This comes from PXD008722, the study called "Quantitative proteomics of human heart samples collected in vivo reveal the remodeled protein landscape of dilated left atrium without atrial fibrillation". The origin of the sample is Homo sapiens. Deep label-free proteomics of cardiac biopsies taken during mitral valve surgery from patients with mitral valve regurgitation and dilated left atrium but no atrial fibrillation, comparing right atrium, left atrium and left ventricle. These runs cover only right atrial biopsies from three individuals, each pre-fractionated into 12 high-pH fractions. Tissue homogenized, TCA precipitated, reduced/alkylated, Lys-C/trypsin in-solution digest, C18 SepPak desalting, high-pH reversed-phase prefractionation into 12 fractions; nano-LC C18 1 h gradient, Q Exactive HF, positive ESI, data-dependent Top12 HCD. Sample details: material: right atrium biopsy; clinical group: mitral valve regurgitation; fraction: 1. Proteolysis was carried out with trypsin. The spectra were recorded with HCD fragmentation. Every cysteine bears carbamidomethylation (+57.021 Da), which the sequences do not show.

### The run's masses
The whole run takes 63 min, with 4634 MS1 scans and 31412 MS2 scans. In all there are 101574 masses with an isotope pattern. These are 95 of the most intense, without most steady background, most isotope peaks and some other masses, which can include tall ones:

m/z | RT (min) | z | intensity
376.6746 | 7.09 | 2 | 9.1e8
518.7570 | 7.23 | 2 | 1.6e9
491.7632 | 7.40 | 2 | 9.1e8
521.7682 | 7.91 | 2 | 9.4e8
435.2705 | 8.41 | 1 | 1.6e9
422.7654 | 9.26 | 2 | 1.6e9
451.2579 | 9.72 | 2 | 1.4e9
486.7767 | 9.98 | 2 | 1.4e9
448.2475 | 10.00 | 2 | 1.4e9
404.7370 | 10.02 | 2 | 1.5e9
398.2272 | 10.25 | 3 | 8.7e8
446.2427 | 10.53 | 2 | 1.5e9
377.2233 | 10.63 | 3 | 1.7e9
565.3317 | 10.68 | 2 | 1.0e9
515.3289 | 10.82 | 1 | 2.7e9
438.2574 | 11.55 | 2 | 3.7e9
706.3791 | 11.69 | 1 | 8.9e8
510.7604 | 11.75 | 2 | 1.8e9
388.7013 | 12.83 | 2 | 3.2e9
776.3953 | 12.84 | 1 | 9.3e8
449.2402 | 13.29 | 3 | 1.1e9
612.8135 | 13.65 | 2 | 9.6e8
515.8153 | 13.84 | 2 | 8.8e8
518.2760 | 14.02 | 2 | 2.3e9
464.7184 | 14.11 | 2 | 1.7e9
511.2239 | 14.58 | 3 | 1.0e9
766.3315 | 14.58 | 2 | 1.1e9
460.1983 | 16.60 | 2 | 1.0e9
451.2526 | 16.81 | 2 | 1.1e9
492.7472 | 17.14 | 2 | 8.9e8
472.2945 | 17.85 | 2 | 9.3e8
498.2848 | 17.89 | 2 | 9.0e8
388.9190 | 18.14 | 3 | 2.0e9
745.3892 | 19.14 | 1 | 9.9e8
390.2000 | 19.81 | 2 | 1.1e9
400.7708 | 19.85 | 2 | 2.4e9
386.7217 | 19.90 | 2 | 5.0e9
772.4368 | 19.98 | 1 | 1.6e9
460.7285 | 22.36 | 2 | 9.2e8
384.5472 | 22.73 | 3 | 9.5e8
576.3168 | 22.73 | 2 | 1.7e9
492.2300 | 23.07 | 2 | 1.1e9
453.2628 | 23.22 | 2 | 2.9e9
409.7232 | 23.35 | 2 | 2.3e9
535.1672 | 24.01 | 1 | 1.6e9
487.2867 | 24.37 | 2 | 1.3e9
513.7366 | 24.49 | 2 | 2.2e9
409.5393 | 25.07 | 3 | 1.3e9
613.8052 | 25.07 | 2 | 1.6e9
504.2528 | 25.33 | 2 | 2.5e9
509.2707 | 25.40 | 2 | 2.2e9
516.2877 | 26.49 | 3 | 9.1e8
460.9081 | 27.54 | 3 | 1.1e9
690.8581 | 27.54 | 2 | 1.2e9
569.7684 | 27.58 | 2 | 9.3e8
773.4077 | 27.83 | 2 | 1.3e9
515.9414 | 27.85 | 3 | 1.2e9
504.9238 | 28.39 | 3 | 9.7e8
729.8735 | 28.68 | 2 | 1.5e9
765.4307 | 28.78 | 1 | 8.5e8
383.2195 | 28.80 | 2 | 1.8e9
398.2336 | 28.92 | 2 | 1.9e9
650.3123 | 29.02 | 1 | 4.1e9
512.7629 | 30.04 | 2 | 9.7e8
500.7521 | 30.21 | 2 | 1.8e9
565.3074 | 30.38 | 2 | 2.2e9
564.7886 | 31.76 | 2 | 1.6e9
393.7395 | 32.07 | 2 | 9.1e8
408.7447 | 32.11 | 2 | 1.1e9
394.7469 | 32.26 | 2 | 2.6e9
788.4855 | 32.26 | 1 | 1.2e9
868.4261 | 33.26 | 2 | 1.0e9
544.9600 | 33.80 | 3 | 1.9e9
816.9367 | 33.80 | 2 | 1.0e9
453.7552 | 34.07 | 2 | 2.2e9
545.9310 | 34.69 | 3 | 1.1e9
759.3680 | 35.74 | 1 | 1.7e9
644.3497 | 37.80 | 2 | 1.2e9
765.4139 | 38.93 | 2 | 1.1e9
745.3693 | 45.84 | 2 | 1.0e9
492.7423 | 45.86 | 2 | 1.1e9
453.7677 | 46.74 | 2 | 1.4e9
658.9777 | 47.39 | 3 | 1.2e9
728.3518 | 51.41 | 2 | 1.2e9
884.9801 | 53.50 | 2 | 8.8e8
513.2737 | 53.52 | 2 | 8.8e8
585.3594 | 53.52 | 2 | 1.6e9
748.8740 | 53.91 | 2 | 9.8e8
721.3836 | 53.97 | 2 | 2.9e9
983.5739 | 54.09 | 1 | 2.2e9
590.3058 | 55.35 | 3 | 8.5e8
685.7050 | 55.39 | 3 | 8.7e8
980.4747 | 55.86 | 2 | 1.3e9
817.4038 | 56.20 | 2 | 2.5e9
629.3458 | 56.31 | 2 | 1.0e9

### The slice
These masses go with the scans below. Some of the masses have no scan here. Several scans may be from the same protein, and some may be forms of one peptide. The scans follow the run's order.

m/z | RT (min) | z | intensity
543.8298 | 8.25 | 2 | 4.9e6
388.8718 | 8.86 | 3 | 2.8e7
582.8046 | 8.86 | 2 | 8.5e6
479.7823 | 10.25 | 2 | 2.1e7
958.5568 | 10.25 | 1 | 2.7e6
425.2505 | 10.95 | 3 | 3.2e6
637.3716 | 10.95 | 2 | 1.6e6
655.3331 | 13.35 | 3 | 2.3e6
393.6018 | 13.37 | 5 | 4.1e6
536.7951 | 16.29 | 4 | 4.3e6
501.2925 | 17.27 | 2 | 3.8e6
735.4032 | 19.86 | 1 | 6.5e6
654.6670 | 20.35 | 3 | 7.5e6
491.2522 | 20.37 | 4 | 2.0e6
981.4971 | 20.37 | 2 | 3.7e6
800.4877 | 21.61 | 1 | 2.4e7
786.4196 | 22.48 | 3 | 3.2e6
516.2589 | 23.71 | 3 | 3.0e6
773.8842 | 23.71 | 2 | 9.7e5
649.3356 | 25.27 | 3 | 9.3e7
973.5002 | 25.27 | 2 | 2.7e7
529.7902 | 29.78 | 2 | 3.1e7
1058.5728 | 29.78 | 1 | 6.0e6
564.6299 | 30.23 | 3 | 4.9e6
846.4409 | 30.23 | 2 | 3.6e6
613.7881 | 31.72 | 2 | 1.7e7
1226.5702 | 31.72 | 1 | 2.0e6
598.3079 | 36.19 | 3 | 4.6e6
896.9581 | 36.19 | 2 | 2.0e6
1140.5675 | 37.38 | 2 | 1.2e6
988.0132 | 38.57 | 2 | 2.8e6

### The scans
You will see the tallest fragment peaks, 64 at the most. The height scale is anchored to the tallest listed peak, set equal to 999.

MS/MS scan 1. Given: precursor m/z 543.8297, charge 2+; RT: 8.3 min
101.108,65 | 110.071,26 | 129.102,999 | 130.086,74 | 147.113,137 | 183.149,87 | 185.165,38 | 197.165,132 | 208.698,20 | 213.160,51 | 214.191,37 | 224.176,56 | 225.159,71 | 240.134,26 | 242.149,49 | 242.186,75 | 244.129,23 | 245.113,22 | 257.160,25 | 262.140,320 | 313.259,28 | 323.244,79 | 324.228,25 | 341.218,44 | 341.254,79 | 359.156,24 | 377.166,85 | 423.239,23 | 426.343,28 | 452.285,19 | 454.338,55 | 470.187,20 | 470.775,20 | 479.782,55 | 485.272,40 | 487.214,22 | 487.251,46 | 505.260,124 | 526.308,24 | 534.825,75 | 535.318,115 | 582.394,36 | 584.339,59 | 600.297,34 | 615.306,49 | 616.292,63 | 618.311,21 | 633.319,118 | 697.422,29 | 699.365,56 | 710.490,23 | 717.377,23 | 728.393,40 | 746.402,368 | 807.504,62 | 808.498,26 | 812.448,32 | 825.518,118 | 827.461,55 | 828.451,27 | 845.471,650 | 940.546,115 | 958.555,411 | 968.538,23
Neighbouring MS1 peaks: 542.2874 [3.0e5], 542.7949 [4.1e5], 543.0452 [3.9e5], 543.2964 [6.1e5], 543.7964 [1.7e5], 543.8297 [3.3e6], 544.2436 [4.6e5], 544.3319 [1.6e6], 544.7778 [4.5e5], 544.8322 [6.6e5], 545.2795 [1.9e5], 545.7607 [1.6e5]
Fragment annotation:
- y1 +K, 147.113
- y2 +D, 262.140
- y3 +D, 377.166
- y4 +K, 505.260
- y5 +Q, 633.319
- y6 +L, 746.402
- y7 +V, 845.471
- y7 2+, 423.239
- y8 +L, 958.555
- y8 2+, 479.782
- b2 +KL, 242.186
- b3 +V, 341.254
- b4 +L, 454.338
- b5 +Q, 582.394
- b6 +K, 710.490
- b7 +D, 825.518
- b8 +D, 940.546
- b8 2+, 470.775
- y1-H2O, 129.102
- y1-NH3, 130.086
- y2-H2O, 244.129
- y2-NH3, 245.113
- y3-H2O, 359.156
- y4-H2O, 487.251
- y5-H2O, 615.306
- y5-NH3, 616.292
- y6-H2O, 728.393
- y7-H2O, 827.461
- y7-NH3, 828.451
- b2-H2O, 224.176
- b2-NH3, 225.159
- b3-H2O, 323.244
- b3-NH3, 324.228
- b7-H2O, 807.504
- b7-NH3, 808.498
- a1, 101.108
- a2, 214.191
- a3, 313.259
- a4, 426.343
- prec-H2O 2+, 534.825
- prec-NH3 2+, 535.318
- internal LV-CO, 185.165
- internal LV, 213.160
- internal LQ, 242.149
- internal QK, 257.160
- internal VLQ, 341.218
- internal LQKD, 485.272
- internal QKDD, 487.214
Candidate sequences:
* KLVLQKDDK	secure

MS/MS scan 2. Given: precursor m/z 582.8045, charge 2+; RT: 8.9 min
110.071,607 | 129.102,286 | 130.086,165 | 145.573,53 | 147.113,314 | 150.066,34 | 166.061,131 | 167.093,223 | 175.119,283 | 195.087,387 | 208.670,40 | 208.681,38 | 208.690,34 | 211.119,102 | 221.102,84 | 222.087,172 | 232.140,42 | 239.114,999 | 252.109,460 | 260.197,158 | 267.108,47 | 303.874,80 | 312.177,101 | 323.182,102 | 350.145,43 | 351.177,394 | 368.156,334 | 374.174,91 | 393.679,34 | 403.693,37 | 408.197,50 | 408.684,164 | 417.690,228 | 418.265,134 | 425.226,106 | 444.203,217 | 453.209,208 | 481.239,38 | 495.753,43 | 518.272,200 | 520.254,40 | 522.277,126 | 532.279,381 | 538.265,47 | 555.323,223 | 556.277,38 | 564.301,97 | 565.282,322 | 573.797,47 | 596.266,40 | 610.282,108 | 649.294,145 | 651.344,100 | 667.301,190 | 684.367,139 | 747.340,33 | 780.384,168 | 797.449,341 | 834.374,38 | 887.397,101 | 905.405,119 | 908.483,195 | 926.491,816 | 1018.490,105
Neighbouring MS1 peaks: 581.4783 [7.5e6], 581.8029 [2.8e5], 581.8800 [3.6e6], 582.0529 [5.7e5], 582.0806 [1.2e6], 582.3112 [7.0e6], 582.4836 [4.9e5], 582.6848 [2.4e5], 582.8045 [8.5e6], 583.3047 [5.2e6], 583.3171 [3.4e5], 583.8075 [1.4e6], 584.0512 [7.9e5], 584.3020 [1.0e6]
Fragment annotation:
- y1 +K, 147.113
- y2 +I, 260.197
- y4 +SA, 418.265
- y5 +H, 555.323
- y6 +E, 684.367
- y7 +L, 797.449
- y8 +E, 926.491
- y9 2+ +H, 532.279
- b2 +TH, 239.114
- b3 +E, 368.156
- b4 +L, 481.239
- b5 +E, 610.282
- b6 +H, 747.340
- b6 2+, 374.174
- b7 +S, 834.374
- b7 2+, 417.690
- b8 +A, 905.405
- b8 2+, 453.209
- b9 +I, 1018.490
- y1-H2O, 129.102
- y1-NH3, 130.086
- y8-H2O, 908.483
- b2-H2O, 221.102
- b3-H2O, 350.145
- b7-H2O 2+, 408.684
- b8-H2O, 887.397
- b8-H2O 2+, 444.203
- a2, 211.119
- prec-H2O 2+, 573.797
- internal HE, 267.108
- imm. H, 110.071
Candidate sequences:
* THELEHSAIK	secure

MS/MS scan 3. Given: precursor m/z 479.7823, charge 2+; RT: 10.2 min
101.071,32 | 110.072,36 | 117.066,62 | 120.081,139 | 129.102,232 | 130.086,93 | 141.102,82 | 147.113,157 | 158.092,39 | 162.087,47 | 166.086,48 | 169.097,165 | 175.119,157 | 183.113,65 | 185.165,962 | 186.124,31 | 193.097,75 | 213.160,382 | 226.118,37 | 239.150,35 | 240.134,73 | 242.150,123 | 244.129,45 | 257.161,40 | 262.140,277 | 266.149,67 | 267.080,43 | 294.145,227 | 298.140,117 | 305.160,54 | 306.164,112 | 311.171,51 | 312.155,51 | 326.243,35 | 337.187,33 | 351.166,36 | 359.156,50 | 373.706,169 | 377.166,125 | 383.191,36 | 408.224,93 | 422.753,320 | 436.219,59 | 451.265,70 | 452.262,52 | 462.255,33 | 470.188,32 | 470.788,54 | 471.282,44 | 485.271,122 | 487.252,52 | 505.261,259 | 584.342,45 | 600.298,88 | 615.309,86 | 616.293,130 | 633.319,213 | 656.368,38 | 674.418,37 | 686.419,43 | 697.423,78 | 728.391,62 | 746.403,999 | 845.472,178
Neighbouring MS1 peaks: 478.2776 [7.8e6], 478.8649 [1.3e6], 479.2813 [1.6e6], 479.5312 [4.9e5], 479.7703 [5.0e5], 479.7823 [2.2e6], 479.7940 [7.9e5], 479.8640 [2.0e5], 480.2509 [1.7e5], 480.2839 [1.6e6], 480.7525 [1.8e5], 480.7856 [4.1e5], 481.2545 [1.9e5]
Against scan 1, this peptide measures about 128.09 Da lighter. The peaks in common include scan 1's y1, y2, y3, y4, y5, y6 and y7. Moved by the same mass: scan 1's b3 to 213.160 (b2 here), b4 to 326.243 (b3 here), b7 to 697.423 (b6 here).
Fragment annotation:
- y1 +K, 147.113
- y2 +D, 262.140
- y3 +D, 377.166
- y4 +K, 505.261
- y5 +Q, 633.319
- y6 +L, 746.403
- y6 2+, 373.706
- y7 +V, 845.472
- b2 +LV, 213.160
- b3 +L, 326.243
- b6 +QKD, 697.423
- y1-H2O, 129.102
- y1-NH3, 130.086
- y2-H2O, 244.129
- y3-H2O, 359.156
- y4-H2O, 487.252
- y5-H2O, 615.309
- y5-NH3, 616.293
- y6-H2O, 728.391
- a2, 185.165
- internal LQ, 242.150
- internal QK, 257.161
- internal LQKD, 485.271
- imm. Q, 101.071
Candidate sequences:
* LVLQKDDK	secure

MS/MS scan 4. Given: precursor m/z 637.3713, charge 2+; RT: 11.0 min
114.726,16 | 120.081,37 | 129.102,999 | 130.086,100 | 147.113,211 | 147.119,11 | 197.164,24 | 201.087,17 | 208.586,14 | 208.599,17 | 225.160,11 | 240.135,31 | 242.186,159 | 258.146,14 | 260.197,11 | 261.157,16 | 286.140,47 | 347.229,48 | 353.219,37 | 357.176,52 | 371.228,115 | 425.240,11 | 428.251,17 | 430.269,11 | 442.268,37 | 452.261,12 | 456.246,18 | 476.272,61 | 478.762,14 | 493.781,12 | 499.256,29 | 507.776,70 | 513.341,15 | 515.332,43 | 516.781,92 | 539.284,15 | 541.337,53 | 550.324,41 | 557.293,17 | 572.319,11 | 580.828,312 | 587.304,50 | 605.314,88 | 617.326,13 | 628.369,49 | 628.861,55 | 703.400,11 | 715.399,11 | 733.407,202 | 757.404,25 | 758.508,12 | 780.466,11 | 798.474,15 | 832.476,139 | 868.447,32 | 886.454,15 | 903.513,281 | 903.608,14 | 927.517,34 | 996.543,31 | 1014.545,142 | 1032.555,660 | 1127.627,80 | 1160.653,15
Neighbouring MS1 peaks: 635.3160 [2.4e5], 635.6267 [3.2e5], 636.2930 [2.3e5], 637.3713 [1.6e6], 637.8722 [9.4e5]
Fragment annotation:
- y1 +K, 147.113
- y2 +I, 260.197
- y3 +S, 347.229
- y4 +E, 476.272
- y5 +E, 605.314
- y6 +K, 733.407
- y7 +V, 832.476
- y8 +A, 903.513
- y8 2+, 452.261
- y9 +E, 1032.555
- y9 2+, 516.781
- y10 +K, 1160.653
- y10 2+, 580.828
- b2 +LK, 242.186
- b3 +E, 371.228
- b4 +A, 442.268
- b5 +V, 541.337
- b7 +KE, 798.474
- b8 +E, 927.517
- b9 +S, 1014.545
- b9 2+, 507.776
- b10 +I, 1127.627
- y1-H2O, 129.102
- y1-NH3, 130.086
- y5-H2O, 587.304
- y6-H2O, 715.399
- y10-NH3 2+, 572.319
- b2-NH3, 225.160
- b3-H2O, 353.219
- b4-NH3, 425.240
- b7-H2O, 780.466
- b9-H2O, 996.543
- a5, 513.341
- prec-H2O 2+, 628.369
- prec-NH3 2+, 628.861
- internal EA, 201.087
- internal KE-H2O, 240.135
- internal KE, 258.146
- internal KEAV, 428.251
Candidate sequences:
* LKEAVKEESIK	secure

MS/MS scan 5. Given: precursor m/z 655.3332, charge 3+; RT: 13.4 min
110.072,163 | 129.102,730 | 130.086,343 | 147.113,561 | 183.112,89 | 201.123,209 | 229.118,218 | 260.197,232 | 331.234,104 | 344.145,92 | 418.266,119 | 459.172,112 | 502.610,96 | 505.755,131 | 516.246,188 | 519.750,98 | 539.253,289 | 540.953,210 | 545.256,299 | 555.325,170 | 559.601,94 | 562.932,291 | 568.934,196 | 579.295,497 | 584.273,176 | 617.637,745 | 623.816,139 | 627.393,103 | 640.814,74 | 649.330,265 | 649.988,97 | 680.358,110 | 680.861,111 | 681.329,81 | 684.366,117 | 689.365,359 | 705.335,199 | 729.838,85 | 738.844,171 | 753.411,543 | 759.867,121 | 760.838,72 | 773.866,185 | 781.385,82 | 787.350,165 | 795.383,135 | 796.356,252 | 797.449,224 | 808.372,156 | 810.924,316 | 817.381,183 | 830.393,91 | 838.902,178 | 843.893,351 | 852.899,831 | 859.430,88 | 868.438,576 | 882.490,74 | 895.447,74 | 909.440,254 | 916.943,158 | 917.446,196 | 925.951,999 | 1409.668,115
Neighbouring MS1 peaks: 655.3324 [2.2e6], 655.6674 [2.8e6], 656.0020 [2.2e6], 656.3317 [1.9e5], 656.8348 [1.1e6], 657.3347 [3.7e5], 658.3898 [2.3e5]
Compared with scan 2, this peptide measures about 799.38 Da heavier. The peaks in common include that scan's y1, y2, y4, y5, y6 and y7. Moved by the same mass, divided by the ion's charge: scan 2's b5 to 1409.668 (b12 here), b6 2+ to 773.866 (b13 2+ here), b7 2+ to 817.381 (b14 2+ here), b8 2+ to 852.899 (b15 2+ here).
Fragment annotation:
- y1 +K, 147.113
- y2 +I, 260.197
- y3 +A, 331.234
- y4 +S, 418.266
- y5 +H, 555.325
- y6 +E, 684.366
- y7 +L, 797.449
- y12 2+, 689.365
- y13 2+ +K, 753.411
- y14 2+ +D, 810.924
- y14 3+, 540.953
- y15 2+ +D, 868.438
- y15 3+, 579.295
- y16 2+ +D, 925.951
- y16 3+, 617.637
- b2 +ID, 229.118
- b3 +D, 344.145
- b4 +D, 459.172
- b9 2+, 519.750
- b10 2+ +E, 584.273
- b11 2+ +L, 640.814
- b12 +E, 1409.668
- b12 2+, 705.335
- b13 2+ +H, 773.866
- b14 2+ +S, 817.381
- b15 2+ +A, 852.899
- b16 2+ +I, 909.440
- y1-H2O, 129.102
- y1-NH3, 130.086
- y12-H2O 2+, 680.358
- y15-H2O 2+, 859.430
- y16-H2O 2+, 916.943
- y16-NH3 2+, 917.446
- b14-H2O 2+, 808.372
- b15-H2O 2+, 843.893
- a2, 201.123
- prec-H2O 3+, 649.330
- imm. H, 110.072
- y12-H2O 2+ 13C, 680.861
Candidate sequences:
* IDDDKGRTHELEHSAIK	secure

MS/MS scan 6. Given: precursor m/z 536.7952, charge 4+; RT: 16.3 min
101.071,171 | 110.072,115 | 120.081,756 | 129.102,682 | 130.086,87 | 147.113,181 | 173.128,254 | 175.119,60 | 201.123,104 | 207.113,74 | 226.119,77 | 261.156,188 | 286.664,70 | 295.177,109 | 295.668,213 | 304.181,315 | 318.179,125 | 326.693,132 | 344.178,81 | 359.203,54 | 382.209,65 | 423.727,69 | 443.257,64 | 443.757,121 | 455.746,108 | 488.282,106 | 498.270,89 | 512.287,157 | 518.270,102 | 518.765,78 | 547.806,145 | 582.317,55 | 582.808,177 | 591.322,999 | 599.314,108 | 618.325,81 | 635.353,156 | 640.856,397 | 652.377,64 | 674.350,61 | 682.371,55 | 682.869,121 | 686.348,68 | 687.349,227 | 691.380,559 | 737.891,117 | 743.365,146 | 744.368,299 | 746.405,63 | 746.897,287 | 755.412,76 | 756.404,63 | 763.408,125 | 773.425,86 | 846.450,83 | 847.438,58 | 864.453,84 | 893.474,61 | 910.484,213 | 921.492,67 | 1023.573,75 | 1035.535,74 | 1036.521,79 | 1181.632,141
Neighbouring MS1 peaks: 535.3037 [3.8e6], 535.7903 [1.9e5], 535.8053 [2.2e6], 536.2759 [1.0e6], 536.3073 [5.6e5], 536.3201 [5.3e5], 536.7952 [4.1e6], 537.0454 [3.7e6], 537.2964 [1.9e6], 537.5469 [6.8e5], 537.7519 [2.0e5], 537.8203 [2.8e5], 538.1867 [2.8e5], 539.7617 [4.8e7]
Fragment annotation: no assignments
Candidate sequences: not identified

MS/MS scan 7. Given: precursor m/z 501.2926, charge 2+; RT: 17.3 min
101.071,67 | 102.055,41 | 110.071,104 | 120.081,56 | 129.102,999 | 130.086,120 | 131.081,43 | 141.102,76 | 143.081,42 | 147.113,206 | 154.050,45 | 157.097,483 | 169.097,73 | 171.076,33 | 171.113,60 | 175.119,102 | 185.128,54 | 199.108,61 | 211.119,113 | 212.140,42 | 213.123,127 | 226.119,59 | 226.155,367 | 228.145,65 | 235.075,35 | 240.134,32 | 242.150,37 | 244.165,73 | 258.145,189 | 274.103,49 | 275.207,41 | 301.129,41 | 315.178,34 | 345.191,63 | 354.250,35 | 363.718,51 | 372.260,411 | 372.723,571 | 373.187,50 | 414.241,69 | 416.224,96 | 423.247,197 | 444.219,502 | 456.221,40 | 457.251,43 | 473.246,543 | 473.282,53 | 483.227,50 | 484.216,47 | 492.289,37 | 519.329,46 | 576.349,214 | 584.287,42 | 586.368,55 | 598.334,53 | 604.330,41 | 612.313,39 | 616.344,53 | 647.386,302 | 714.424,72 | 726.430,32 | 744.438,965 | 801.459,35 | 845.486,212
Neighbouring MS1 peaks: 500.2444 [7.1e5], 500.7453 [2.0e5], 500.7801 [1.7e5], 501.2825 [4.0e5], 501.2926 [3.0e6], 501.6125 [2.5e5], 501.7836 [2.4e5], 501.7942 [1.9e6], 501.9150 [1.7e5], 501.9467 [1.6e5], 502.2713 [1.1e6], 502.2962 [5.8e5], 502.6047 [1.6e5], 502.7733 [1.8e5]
Fragment annotation:
- y1 +K, 147.113
- y2 +K, 275.207
- y3 +P, 372.260
- y4 +F, 519.329
- y5 +G, 576.349
- y6 +A, 647.386
- y7 +P, 744.438
- y7 2+, 372.723
- y8 +T, 845.486
- y8 2+, 423.247
- b2 +GV, 157.097
- b3 +T, 258.145
- y1-NH3, 130.086
- y3-H2O, 354.250
- y8-H2O 2+, 414.241
- b3-H2O, 240.134
- b7-H2O, 612.313
- a2, 129.102
- prec-H2O 2+, 492.289
- internal PA-CO, 141.102
- internal PA, 169.097
- internal TP-CO, 171.113
- internal TP, 199.108
- internal PAG, 226.119
- internal PK, 226.155
- internal PAGF, 373.187
- internal PAGFPK, 598.334
- imm. F, 120.081
Candidate sequences:
* GVTPAGFPKK	secure

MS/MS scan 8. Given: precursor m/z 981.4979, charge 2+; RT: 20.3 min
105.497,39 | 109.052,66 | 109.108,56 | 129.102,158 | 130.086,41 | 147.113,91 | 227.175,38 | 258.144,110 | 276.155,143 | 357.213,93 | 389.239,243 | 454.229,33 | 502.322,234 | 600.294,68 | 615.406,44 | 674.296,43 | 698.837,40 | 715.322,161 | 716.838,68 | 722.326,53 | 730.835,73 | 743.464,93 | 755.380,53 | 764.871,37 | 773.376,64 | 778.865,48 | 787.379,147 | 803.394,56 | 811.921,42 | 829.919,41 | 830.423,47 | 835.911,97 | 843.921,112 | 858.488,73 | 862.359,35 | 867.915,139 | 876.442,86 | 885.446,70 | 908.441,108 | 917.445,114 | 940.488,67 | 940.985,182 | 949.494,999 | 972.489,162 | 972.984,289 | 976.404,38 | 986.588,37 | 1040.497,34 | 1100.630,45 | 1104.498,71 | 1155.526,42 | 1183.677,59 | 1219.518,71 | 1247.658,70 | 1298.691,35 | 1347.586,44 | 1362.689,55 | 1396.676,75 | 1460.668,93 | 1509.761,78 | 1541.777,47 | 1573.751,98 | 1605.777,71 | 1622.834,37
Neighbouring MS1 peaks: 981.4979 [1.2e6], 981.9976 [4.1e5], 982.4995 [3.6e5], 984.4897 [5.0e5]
Fragment annotation:
- y1 +K, 147.113
- y2 +E, 276.155
- y3 +L, 389.239
- y4 +L, 502.322
- y5 +I, 615.406
- y6 +Q, 743.464
- y7 +D, 858.488
- y8 +K, 986.588
- y9 +N, 1100.630
- y10 +M(+15.99), 1247.658
- y11 +D, 1362.689
- y13 +NE, 1605.777
- y13 2+, 803.394
- y14 2+ +E, 867.915
- y15 2+ +V, 917.445
- b3 +KVE, 357.213
- b5 +NE, 600.294
- b6 +D, 715.322
- b7 +M(+15.99), 862.359
- b8 +N, 976.404
- b9 +K, 1104.498
- b10 +D, 1219.518
- b11 +Q, 1347.586
- b11 2+, 674.296
- b12 +I, 1460.668
- b12 2+, 730.835
- b13 +L, 1573.751
- b13 2+, 787.379
- b14 2+ +L, 843.921
- b15 2+ +E, 908.441
- y1-H2O, 129.102
- y1-NH3, 130.086
- y2-H2O, 258.144
- y11-CH4SO, 1298.691
- y13-CH4SO, 1541.777
- y14-CH4SO 2+, 835.911
- y15-CH4SO 2+, 885.446
- b4-NH3, 454.229
- b9-CH4SO, 1040.497
- b10-CH4SO, 1155.526
- b12-CH4SO, 1396.676
- b12-NH3 2+, 722.326
- b13-CH4SO, 1509.761
- b13-NH3 2+, 778.865
- b14-CH4SO, 1622.834
- prec-CH4SO 2+, 949.494
- prec-H2O 2+, 972.489
- prec-NH3 2+, 972.984
- internal IL, 227.175
Candidate sequences:
* KVENEDM(+15.99)NKDQILLEK	secure

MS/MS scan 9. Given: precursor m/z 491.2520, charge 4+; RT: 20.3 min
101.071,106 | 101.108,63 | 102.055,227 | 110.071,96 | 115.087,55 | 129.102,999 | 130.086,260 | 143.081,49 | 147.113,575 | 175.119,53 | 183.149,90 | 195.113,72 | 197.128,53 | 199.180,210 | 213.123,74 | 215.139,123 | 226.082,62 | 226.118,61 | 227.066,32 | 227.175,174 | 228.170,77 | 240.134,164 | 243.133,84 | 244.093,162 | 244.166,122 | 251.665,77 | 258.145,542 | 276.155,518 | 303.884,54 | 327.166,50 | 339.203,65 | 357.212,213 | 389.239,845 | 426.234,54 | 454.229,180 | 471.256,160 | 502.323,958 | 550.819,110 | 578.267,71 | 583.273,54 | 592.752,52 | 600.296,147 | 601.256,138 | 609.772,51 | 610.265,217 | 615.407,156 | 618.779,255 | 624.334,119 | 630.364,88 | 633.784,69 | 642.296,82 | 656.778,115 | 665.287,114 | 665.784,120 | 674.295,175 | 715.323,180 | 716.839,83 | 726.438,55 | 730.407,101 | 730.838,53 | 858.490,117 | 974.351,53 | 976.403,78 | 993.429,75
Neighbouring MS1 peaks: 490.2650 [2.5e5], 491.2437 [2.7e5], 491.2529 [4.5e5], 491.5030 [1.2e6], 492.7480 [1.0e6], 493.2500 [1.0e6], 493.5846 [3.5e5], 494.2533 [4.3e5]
Same neutral mass as scan 8, in a different charge state and at about the same time. Shared peaks include scan 8's b11 2+, b12 2+, y1, y2, y3, y4, y5 and y7.
Fragment annotation:
- y1 +K, 147.113
- y2 +E, 276.155
- y3 +L, 389.239
- y4 +L, 502.323
- y4 2+, 251.665
- y5 +I, 615.407
- y7 +DQ, 858.490
- y9 2+ +NK, 550.819
- y10 2+ +M(+15.99), 624.334
- b2 +KV, 228.170
- b3 +E, 357.212
- b4 +N, 471.256
- b5 +E, 600.296
- b6 +D, 715.323
- b8 +M(+15.99)N, 976.403
- b10 2+ +KD, 610.265
- b11 2+ +Q, 674.295
- b12 2+ +I, 730.838
- y1-H2O, 129.102
- y1-NH3, 130.086
- y2-H2O, 258.145
- y6-NH3, 726.438
- b3-H2O, 339.203
- b4-NH3, 454.229
- b5-NH3, 583.273
- b10-H2O 2+, 601.256
- b11-H2O 2+, 665.287
- b11-NH3 2+, 665.784
- a1, 101.108
- internal IL-CO, 199.180
- internal LE-CO, 215.139
- internal EN-H2O, 226.082
- internal IL, 227.175
- internal LE, 243.133
- internal EN, 244.093
- imm. Q, 101.071
- imm. E, 102.055
Candidate sequences:
* KVENEDM(+15.99)NKDQILLEK	secure

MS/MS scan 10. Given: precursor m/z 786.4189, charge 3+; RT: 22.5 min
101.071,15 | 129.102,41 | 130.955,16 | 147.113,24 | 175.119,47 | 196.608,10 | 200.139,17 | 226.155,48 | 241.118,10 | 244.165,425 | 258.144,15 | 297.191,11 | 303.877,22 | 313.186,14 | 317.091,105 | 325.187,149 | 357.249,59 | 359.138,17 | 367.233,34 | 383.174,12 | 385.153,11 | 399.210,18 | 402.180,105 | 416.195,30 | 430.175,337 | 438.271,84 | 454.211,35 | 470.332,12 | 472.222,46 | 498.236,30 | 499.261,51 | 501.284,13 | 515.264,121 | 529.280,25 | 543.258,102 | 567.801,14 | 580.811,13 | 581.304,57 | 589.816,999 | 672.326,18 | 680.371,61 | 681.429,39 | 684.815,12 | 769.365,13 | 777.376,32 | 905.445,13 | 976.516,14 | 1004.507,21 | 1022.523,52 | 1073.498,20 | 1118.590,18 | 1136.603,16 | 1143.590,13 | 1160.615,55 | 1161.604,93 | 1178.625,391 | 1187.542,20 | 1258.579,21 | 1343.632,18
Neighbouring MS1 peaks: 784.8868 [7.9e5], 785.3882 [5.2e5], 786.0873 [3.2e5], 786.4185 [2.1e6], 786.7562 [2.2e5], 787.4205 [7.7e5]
Fragment annotation: no assignments
Candidate sequences: unknown

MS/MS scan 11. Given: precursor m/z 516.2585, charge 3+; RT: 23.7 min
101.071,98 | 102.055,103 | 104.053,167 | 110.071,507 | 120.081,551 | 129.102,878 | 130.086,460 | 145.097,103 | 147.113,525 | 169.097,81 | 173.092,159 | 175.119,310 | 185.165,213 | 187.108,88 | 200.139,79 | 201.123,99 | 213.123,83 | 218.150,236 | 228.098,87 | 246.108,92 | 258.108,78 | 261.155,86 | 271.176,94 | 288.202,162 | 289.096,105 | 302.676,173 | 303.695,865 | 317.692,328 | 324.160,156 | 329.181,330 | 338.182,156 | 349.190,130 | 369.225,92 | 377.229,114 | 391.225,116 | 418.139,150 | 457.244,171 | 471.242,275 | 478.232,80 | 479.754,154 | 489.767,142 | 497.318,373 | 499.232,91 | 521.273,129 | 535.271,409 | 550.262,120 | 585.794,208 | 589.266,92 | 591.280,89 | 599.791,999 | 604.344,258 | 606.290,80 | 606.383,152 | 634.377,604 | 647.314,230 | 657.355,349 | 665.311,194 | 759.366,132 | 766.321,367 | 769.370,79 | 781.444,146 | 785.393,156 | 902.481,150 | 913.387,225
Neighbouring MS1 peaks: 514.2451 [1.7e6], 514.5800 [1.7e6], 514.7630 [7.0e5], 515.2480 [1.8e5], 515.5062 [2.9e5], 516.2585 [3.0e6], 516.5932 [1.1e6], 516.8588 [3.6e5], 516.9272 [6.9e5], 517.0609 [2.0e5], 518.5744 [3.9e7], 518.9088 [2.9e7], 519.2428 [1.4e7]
Fragment annotation:
- y1 +K, 147.113
- y2 +A, 218.150
- y3 +M, 349.190
- y4 +E, 478.232
- y5 +Q, 606.290
- y6 +C, 766.321
- y7 +F, 913.387
- b5, 497.318
- b6 +H, 634.377
- b6 2+, 317.692
- b7 +F, 781.444
- b7 2+, 391.225
- b8 2+ +C, 471.242
- b9 2+ +Q, 535.271
- b10 2+ +E, 599.791
- b11 2+ +M, 665.311
- y1-H2O, 129.102
- y1-NH3, 130.086
- y2-H2O, 200.139
- y2-NH3, 201.123
- y5-NH3, 589.266
- b10-NH3 2+, 591.280
- a6, 606.383
- internal QE, 258.108
- internal CQ, 289.096
- internal CQE, 418.139
- imm. Q, 101.071
- imm. E, 102.055
- imm. M, 104.053
- imm. H, 110.071
- imm. F, 120.081
Candidate sequences:
* IRGIGHFCQEMAK	secure

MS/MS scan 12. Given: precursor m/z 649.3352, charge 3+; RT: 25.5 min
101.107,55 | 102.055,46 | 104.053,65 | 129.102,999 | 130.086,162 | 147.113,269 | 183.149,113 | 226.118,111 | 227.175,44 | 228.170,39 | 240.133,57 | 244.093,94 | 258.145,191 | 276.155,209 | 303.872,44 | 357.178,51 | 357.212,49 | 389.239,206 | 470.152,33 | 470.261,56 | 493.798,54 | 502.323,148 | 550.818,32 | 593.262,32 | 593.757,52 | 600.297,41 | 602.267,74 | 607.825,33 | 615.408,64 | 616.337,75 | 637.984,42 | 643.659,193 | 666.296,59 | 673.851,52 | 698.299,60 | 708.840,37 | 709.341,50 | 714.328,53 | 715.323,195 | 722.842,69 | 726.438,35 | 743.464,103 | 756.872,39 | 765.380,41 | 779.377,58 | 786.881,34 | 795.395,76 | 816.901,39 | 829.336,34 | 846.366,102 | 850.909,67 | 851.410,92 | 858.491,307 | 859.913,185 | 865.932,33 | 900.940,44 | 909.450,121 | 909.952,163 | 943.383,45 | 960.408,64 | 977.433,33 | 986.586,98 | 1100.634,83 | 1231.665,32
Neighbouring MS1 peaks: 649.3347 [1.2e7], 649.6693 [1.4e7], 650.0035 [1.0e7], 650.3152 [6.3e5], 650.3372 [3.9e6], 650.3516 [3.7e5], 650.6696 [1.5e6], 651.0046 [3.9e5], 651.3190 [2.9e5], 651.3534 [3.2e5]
Compared with scan 9, the neutral mass is about 16.00 Da lighter. Recurring here: scan 9's b6, y1, y2, y3, y4, y5, y7 and y9 2+. Shifted by that mass, divided by the ion's charge: that scan's b8 to 960.408, b10 2+ to 602.267, b11 2+ to 666.296, b12 2+ to 722.842, y10 2+ to 616.337.
Fragment annotation:
- y1 +K, 147.113
- y2 +E, 276.155
- y3 +L, 389.239
- y4 +L, 502.323
- y5 +I, 615.408
- y6 +Q, 743.464
- y7 +D, 858.491
- y8 +K, 986.586
- y8 2+, 493.798
- y9 +N, 1100.634
- y9 2+, 550.818
- y10 +M, 1231.665
- y10 2+, 616.337
- y11 2+ +D, 673.851
- y13 2+ +NE, 795.395
- y14 2+ +E, 859.913
- y15 2+ +V, 909.450
- b2 +KV, 228.170
- b3 +E, 357.212
- b5 +NE, 600.297
- b6 +D, 715.323
- b7 +M, 846.366
- b8 +N, 960.408
- b10 2+ +KD, 602.267
- b11 2+ +Q, 666.296
- b12 2+ +I, 722.842
- b13 2+ +L, 779.377
- y1-H2O, 129.102
- y1-NH3, 130.086
- y2-H2O, 258.145
- y6-NH3, 726.438
- y10-NH3 2+, 607.825
- y13-NH3 2+, 786.881
- y14-H2O 2+, 850.909
- y14-NH3 2+, 851.410
- y15-NH3 2+, 900.940
- b6-NH3, 698.299
- b7-NH3, 829.336
- b8-NH3, 943.383
- b10-H2O 2+, 593.262
- b10-NH3 2+, 593.757
- b12-NH3 2+, 714.328
- a1, 101.107
- prec-NH3 3+, 643.659
- internal IL, 227.175
- internal EN, 244.093
- internal DQI, 357.178
- internal DQIL, 470.261
- imm. E, 102.055
- imm. M, 104.053
- y15 2+ 13C, 909.952
Candidate sequences:
* KVENEDMNKDQILLEK	secure

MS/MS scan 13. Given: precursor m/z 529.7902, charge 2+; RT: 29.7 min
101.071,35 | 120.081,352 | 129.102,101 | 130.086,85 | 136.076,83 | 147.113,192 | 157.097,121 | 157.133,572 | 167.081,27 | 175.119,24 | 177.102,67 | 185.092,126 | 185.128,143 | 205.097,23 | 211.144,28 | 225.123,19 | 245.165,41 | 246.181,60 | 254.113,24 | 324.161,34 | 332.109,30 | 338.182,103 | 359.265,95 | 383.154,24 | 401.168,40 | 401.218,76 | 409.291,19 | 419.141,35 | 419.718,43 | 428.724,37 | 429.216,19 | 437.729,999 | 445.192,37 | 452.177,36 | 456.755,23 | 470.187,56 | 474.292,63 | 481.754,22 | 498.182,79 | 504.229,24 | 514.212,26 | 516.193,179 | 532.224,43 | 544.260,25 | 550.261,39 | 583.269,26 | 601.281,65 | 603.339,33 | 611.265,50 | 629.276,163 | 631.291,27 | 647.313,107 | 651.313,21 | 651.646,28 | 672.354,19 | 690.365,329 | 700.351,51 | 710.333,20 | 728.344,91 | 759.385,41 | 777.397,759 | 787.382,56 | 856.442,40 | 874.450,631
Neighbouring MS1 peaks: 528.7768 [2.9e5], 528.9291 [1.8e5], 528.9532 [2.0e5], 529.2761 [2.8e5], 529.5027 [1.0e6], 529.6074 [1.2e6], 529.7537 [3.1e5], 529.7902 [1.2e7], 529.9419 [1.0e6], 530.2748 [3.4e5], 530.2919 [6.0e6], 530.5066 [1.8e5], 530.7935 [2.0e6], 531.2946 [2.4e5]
Fragment annotation:
- y1 +K, 147.113
- y2 +V, 246.181
- y3 +L, 359.265
- y4 +D, 474.292
- y5 +E, 603.339
- y6 +S, 690.365
- y7 +S, 777.397
- y8 +P, 874.450
- y8 2+, 437.729
- b2 +AL, 185.128
- y1-H2O, 129.102
- y1-NH3, 130.086
- y6-H2O, 672.354
- y7-H2O, 759.385
- y8-H2O, 856.442
- y8-H2O 2+, 428.724
- y8-NH3 2+, 429.216
- a2, 157.133
- internal PS-CO, 157.097
- internal PS-H2O, 167.081
- internal PS, 185.092
- internal LP, 211.144
- internal SED, 332.109
- internal PSSE, 401.168
- internal SSED, 419.141
- internal SEDL, 445.192
- internal PSSED, 516.193
- internal PSSEDL, 629.276
Candidate sequences:
* ALPSSEDLVK	secure

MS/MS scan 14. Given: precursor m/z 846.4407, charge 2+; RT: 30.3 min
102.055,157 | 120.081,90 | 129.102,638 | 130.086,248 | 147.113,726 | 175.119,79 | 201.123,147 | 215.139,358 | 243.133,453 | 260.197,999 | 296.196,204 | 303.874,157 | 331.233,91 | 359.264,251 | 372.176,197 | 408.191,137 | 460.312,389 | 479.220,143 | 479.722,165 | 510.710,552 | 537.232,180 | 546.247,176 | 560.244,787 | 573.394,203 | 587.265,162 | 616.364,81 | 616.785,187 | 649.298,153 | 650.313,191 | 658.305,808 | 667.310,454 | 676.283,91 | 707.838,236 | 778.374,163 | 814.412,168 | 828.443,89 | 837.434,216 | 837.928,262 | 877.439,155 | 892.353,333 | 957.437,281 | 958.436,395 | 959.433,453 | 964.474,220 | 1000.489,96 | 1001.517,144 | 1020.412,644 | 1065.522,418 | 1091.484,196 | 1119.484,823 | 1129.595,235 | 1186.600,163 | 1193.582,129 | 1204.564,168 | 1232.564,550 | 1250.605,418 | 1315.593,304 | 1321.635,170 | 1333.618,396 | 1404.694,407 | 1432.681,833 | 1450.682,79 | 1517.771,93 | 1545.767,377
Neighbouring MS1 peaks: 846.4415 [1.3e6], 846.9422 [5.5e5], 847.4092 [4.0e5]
Fragment annotation:
- y1 +K, 147.113
- y2 +L, 260.197
- y3 +V, 359.264
- y4 +T, 460.312
- y5 +L, 573.394
- b6, 676.283
- b8 +SE, 892.353
- b9 +Q, 1020.412
- b9 2+, 510.710
- b10 +V, 1119.484
- b10 2+, 560.244
- b11 +L, 1232.564
- b11 2+, 616.785
- b12 +T, 1333.618
- b12 2+, 667.310
- b13 +V, 1432.681
- b14 +L, 1545.767
- y1-H2O, 129.102
- y1-NH3, 130.086
- b12-H2O, 1315.593
- b12-H2O 2+, 658.305
- b13-H2O 2+, 707.838
- a10, 1091.484
- a11, 1204.564
- a13, 1404.694
- a14, 1517.771
- prec-H2O 2+, 837.434
- prec-NH3 2+, 837.928
- internal TV, 201.123
- internal LT, 215.139
- imm. E, 102.055
Candidate sequences:
* SRSQGCSEQVLTVLK	secure

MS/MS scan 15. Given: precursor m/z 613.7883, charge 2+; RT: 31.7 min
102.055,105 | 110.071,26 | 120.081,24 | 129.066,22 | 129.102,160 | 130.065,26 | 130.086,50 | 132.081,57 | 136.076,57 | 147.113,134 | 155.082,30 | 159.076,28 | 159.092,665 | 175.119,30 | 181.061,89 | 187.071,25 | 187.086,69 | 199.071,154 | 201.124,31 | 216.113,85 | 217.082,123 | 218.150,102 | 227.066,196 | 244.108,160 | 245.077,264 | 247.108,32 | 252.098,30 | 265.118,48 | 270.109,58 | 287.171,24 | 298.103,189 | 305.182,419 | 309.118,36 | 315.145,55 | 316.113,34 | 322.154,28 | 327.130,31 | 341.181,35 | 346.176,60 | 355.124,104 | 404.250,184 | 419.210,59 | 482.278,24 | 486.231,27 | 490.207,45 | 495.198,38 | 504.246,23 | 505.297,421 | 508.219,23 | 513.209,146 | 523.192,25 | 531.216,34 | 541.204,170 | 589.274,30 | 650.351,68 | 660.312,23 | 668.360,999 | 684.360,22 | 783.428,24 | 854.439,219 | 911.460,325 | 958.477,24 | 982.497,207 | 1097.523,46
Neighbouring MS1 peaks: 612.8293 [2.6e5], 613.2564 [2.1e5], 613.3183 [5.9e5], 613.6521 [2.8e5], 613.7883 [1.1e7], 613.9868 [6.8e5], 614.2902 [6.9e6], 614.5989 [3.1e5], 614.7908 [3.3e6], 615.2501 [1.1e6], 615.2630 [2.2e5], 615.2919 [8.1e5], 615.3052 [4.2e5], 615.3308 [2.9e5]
Fragment annotation:
- y1 +K, 147.113
- y2 +A, 218.150
- y3 +S, 305.182
- y4 +V, 404.250
- y5 +T, 505.297
- y6 +Y, 668.360
- y7 +W, 854.439
- y8 +G, 911.460
- y9 +A, 982.497
- y10 +D, 1097.523
- b2 +ED, 245.077
- b3 +A, 316.113
- y1-H2O, 129.102
- y1-NH3, 130.086
- y2-NH3, 201.124
- y3-H2O, 287.171
- y6-H2O, 650.351
- y7-NH3 2+, 419.210
- b2-H2O, 227.066
- b3-H2O, 298.103
- b4-H2O, 355.124
- b5-H2O, 541.204
- a1, 102.055
- a2, 217.082
- internal AG, 129.066
- internal SA, 159.076
- internal DA, 187.071
- internal GW-CO, 216.113
- internal GW, 244.108
- internal YT-H2O, 247.108
- internal YT, 265.118
- internal AGW, 315.145
- internal GWYT, 508.219
- imm. Y, 136.076
- imm. W, 159.092
Candidate sequences:
* EDAGWYTVSAK	secure

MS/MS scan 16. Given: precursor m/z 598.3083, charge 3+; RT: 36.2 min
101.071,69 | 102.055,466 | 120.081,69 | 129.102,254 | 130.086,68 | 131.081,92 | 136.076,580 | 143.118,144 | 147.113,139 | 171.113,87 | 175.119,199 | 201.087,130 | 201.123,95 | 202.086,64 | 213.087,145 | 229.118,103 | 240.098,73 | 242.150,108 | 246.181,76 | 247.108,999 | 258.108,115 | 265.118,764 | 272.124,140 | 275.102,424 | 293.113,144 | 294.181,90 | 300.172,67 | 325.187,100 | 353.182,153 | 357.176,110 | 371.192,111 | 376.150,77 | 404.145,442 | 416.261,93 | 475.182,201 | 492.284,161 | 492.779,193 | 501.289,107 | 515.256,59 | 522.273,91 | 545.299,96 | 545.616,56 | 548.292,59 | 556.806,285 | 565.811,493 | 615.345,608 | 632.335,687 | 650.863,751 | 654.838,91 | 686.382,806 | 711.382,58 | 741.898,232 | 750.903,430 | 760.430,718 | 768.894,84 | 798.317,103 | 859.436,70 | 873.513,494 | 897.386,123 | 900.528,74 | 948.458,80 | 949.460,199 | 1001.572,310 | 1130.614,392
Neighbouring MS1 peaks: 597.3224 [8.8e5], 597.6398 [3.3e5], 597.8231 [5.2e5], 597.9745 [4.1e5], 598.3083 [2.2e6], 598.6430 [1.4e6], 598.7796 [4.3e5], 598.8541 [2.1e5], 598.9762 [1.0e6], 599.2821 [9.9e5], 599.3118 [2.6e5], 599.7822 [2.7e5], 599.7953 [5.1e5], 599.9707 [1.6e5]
Fragment annotation:
- y1 +R, 175.119
- y3 +QI, 416.261
- y4 +E, 545.299
- y5 +S, 632.335
- y6 +K, 760.430
- y7 +L, 873.513
- y8 +Q, 1001.572
- y8 2+, 501.289
- y9 +E, 1130.614
- y9 2+, 565.811
- y10 2+ +V, 615.345
- y11 2+ +A, 650.863
- y12 2+ +A, 686.382
- y13 2+ +E, 750.903
- b2 +EY, 293.113
- y8-H2O 2+, 492.284
- y8-NH3 2+, 492.779
- y9-H2O 2+, 556.806
- y13-H2O 2+, 741.898
- b2-H2O, 275.102
- b3-H2O, 404.145
- b4-H2O, 475.182
- a1, 102.055
- a2, 265.118
- internal AV-CO, 143.118
- internal AV, 171.113
- internal EA, 201.087
- internal VE-CO, 201.123
- internal VE, 229.118
- internal EQ-H2O, 240.098
- internal QL, 242.150
- internal EQ, 258.108
- internal EAA, 272.124
- internal EQL-H2O, 353.182
- internal VEQ, 357.176
- internal EQL, 371.192
- imm. Q, 101.071
- imm. Y, 136.076
Candidate sequences:
* EYEAAVEQLKSEQIR	secure

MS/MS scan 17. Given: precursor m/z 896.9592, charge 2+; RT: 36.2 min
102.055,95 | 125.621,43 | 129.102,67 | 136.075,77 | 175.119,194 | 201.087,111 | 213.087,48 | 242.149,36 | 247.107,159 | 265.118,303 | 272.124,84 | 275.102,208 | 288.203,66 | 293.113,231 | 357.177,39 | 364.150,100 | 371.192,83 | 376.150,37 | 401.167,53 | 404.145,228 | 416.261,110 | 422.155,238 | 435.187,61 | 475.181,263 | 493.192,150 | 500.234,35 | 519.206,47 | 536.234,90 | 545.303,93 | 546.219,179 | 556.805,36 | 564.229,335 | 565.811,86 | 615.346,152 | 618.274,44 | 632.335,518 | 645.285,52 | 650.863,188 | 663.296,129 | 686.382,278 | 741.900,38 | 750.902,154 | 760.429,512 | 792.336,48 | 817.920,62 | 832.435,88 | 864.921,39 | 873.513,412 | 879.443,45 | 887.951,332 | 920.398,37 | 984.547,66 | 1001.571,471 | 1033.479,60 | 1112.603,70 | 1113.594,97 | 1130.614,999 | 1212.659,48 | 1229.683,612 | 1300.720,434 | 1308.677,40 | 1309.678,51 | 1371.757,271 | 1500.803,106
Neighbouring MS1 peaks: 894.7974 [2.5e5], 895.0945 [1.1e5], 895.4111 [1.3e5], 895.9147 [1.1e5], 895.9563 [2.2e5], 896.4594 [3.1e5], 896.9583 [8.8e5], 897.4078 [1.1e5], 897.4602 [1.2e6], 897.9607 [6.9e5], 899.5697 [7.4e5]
Same neutral mass as scan 16, in a different charge state and at about the same time. Shared peaks include scan 16's y7, y8, y9, y9 2+, y10 2+, y11 2+, y12 2+ and y13 2+.
Fragment annotation:
- y1 +R, 175.119
- y2 +I, 288.203
- y3 +Q, 416.261
- y4 +E, 545.303
- y5 +S, 632.335
- y6 +K, 760.429
- y7 +L, 873.513
- y8 +Q, 1001.571
- y9 +E, 1130.614
- y9 2+, 565.811
- y10 +V, 1229.683
- y10 2+, 615.346
- y11 +A, 1300.720
- y11 2+, 650.863
- y12 +A, 1371.757
- y12 2+, 686.382
- y13 +E, 1500.803
- y13 2+, 750.902
- y14 2+ +Y, 832.435
- b2 +EY, 293.113
- b3 +E, 422.155
- b4 +A, 493.192
- b5 +A, 564.229
- b6 +V, 663.296
- b7 +E, 792.336
- b8 +Q, 920.398
- b9 +L, 1033.479
- y8-NH3, 984.547
- y9-H2O, 1112.603
- y9-NH3, 1113.594
- y9-H2O 2+, 556.805
- y10-NH3, 1212.659
- y13-H2O 2+, 741.900
- b2-H2O, 275.102
- b3-H2O, 404.145
- b4-H2O, 475.181
- b5-H2O, 546.219
- b6-H2O, 645.285
- a1, 102.055
- a2, 265.118
- a5, 536.234
- prec-H2O 2+, 887.951
- internal EA, 201.087
- internal QL, 242.149
- internal EAA, 272.124
- internal VEQ, 357.177
- internal YEA, 364.150
- internal EQL, 371.192
- internal YEAA, 435.187
- imm. Y, 136.075
Candidate sequences:
* EYEAAVEQLKSEQIR	secure

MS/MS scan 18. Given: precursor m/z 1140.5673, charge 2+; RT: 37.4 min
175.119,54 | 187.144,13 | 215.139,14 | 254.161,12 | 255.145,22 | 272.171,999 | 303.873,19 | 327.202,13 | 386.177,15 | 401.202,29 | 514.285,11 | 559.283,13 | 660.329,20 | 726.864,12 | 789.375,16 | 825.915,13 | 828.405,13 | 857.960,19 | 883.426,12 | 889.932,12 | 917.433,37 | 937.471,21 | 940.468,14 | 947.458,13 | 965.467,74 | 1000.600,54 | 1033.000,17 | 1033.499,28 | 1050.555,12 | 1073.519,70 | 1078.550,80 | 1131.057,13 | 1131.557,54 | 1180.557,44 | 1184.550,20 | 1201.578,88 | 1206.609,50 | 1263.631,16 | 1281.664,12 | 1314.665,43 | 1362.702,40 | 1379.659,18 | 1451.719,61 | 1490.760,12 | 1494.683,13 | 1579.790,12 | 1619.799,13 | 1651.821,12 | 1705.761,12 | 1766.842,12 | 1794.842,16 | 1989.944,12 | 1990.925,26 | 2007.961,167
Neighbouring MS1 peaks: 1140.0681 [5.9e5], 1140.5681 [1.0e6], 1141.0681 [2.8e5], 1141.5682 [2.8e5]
Fragment annotation:
- y1 +R, 175.119
- y2 +P, 272.171
- y5 +ATD, 559.283
- y6 +T, 660.329
- y7 +E, 789.375
- y8 +Q, 917.433
- y10 +GV, 1073.519
- y11 +Q, 1201.578
- y12 +I, 1314.665
- y13 +H, 1451.719
- y14 +Q, 1579.790
- y15 2+ +A, 825.915
- y16 2+ +D, 883.426
- y19 2+ +GEI, 1033.000
- b2 +TL, 215.139
- b4 +GE, 401.202
- b5 +I, 514.285
- b8 +DAQ, 828.405
- b9 +H, 965.467
- b10 +I, 1078.550
- b11 +Q, 1206.609
- b12 +G, 1263.631
- b13 +V, 1362.702
- b14 +Q, 1490.760
- b15 +E, 1619.799
- b19, 2007.961
- y2-H2O, 254.161
- y2-NH3, 255.145
- y11-NH3, 1184.550
- b9-H2O, 947.458
- b19-H2O, 1989.944
- b19-NH3, 1990.925
- a2, 187.144
- a9, 937.471
- a10, 1050.555
- prec-H2O 2+, 1131.057
- prec-NH3 2+, 1131.557
- y19 2+ 13C, 1033.499
Candidate sequences:
* TLGEIDAQHIQGVQETATDPR with an M+1 precursor	secure

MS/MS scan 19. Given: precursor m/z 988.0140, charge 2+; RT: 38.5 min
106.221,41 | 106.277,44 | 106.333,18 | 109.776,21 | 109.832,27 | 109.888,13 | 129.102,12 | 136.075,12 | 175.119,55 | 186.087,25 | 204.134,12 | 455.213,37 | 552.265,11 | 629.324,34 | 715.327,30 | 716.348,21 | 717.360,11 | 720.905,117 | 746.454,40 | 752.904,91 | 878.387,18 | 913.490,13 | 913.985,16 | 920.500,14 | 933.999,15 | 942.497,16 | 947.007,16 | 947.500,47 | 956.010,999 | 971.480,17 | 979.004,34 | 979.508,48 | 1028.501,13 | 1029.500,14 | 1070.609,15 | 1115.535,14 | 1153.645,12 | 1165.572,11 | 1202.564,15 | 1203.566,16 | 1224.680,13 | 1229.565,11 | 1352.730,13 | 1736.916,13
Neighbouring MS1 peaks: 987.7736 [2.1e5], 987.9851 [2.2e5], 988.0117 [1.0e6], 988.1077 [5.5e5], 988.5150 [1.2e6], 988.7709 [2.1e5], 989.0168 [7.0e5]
Fragment annotation:
- y1 +R, 175.119
- y6, 746.454
- y13 2+, 752.904
- b2 +AN, 186.087
- b12, 1229.565
- y9-NH3, 1070.609
- y13-CH4SO 2+, 720.905
- b12-CH4SO, 1165.572
- prec-CH4SO 2+, 956.010
- prec-H2O 2+, 979.004
- prec-H2O 2+ 13C, 979.508
Candidate sequences:
* ANIGDAQAM(+15.99)GQRPITFLR	uncertain

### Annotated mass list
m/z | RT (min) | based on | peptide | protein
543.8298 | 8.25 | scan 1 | KLVLQKDDK | OPA1
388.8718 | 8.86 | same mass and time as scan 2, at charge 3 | THELEHSAIK | PHKB
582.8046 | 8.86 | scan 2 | THELEHSAIK | PHKB
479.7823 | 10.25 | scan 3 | LVLQKDDK | OPA1
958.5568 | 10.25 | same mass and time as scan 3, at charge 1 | LVLQKDDK | OPA1
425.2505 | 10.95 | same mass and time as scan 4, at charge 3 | LKEAVKEESIK | OPA1
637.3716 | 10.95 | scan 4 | LKEAVKEESIK | OPA1
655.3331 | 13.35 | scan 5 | IDDDKGRTHELEHSAIK | PHKB
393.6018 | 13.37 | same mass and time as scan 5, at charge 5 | IDDDKGRTHELEHSAIK | PHKB
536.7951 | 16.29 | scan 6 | not assigned | -
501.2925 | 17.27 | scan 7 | GVTPAGFPKK | PALLD
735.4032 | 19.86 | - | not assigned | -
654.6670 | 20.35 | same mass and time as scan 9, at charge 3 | KVENEDM(+15.99)NKDQILLEK | SEPTIN2
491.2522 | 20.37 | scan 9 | KVENEDM(+15.99)NKDQILLEK | SEPTIN2
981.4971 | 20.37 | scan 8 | KVENEDM(+15.99)NKDQILLEK | SEPTIN2
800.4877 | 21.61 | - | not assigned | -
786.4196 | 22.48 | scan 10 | not assigned | -
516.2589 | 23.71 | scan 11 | IRGIGHFCQEMAK | SDSL
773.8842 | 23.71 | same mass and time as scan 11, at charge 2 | IRGIGHFCQEMAK | SDSL
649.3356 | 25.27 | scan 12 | KVENEDMNKDQILLEK | SEPTIN2
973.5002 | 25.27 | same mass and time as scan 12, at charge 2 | KVENEDMNKDQILLEK | SEPTIN2
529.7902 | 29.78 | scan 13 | ALPSSEDLVK | OPA1
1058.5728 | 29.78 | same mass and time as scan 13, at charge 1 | ALPSSEDLVK | OPA1
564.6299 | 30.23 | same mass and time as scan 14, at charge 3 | SRSQGCSEQVLTVLK | PRKDC
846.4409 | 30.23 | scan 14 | SRSQGCSEQVLTVLK | PRKDC
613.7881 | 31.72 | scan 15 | EDAGWYTVSAK | PALLD
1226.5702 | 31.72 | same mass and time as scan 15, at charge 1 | EDAGWYTVSAK | PALLD
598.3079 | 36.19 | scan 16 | EYEAAVEQLKSEQIR | ATAD3A (or a close relative)
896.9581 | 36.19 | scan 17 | EYEAAVEQLKSEQIR | ATAD3A (or a close relative)
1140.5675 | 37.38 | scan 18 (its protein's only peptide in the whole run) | TLGEIDAQHIQGVQETATDPR with an M+1 precursor | HYCC1 (rests on one peptide)
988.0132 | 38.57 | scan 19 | ANIGDAQAM(+15.99)GQRPITFLR (uncertain) | GPT, if the peptide is right

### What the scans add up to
- Scans 1, 3, 4 and 13: 4 peptides of Dynamin-like GTPase OPA1, mitochondrial (OPA1, O60313). These scans cover residues 155-164, 245-253 and 700-710 of its 960 residues.
- Scans 2 and 5: 2 peptides of Phosphorylase b kinase regulatory subunit beta (PHKB, Q93100). These scans cover residues 104-120 of its 1093 residues.
- Scans 7 and 15: 2 peptides of Palladin (PALLD, Q8WX93). These scans cover residues 875-884 and 1301-1311 of its 1383 residues.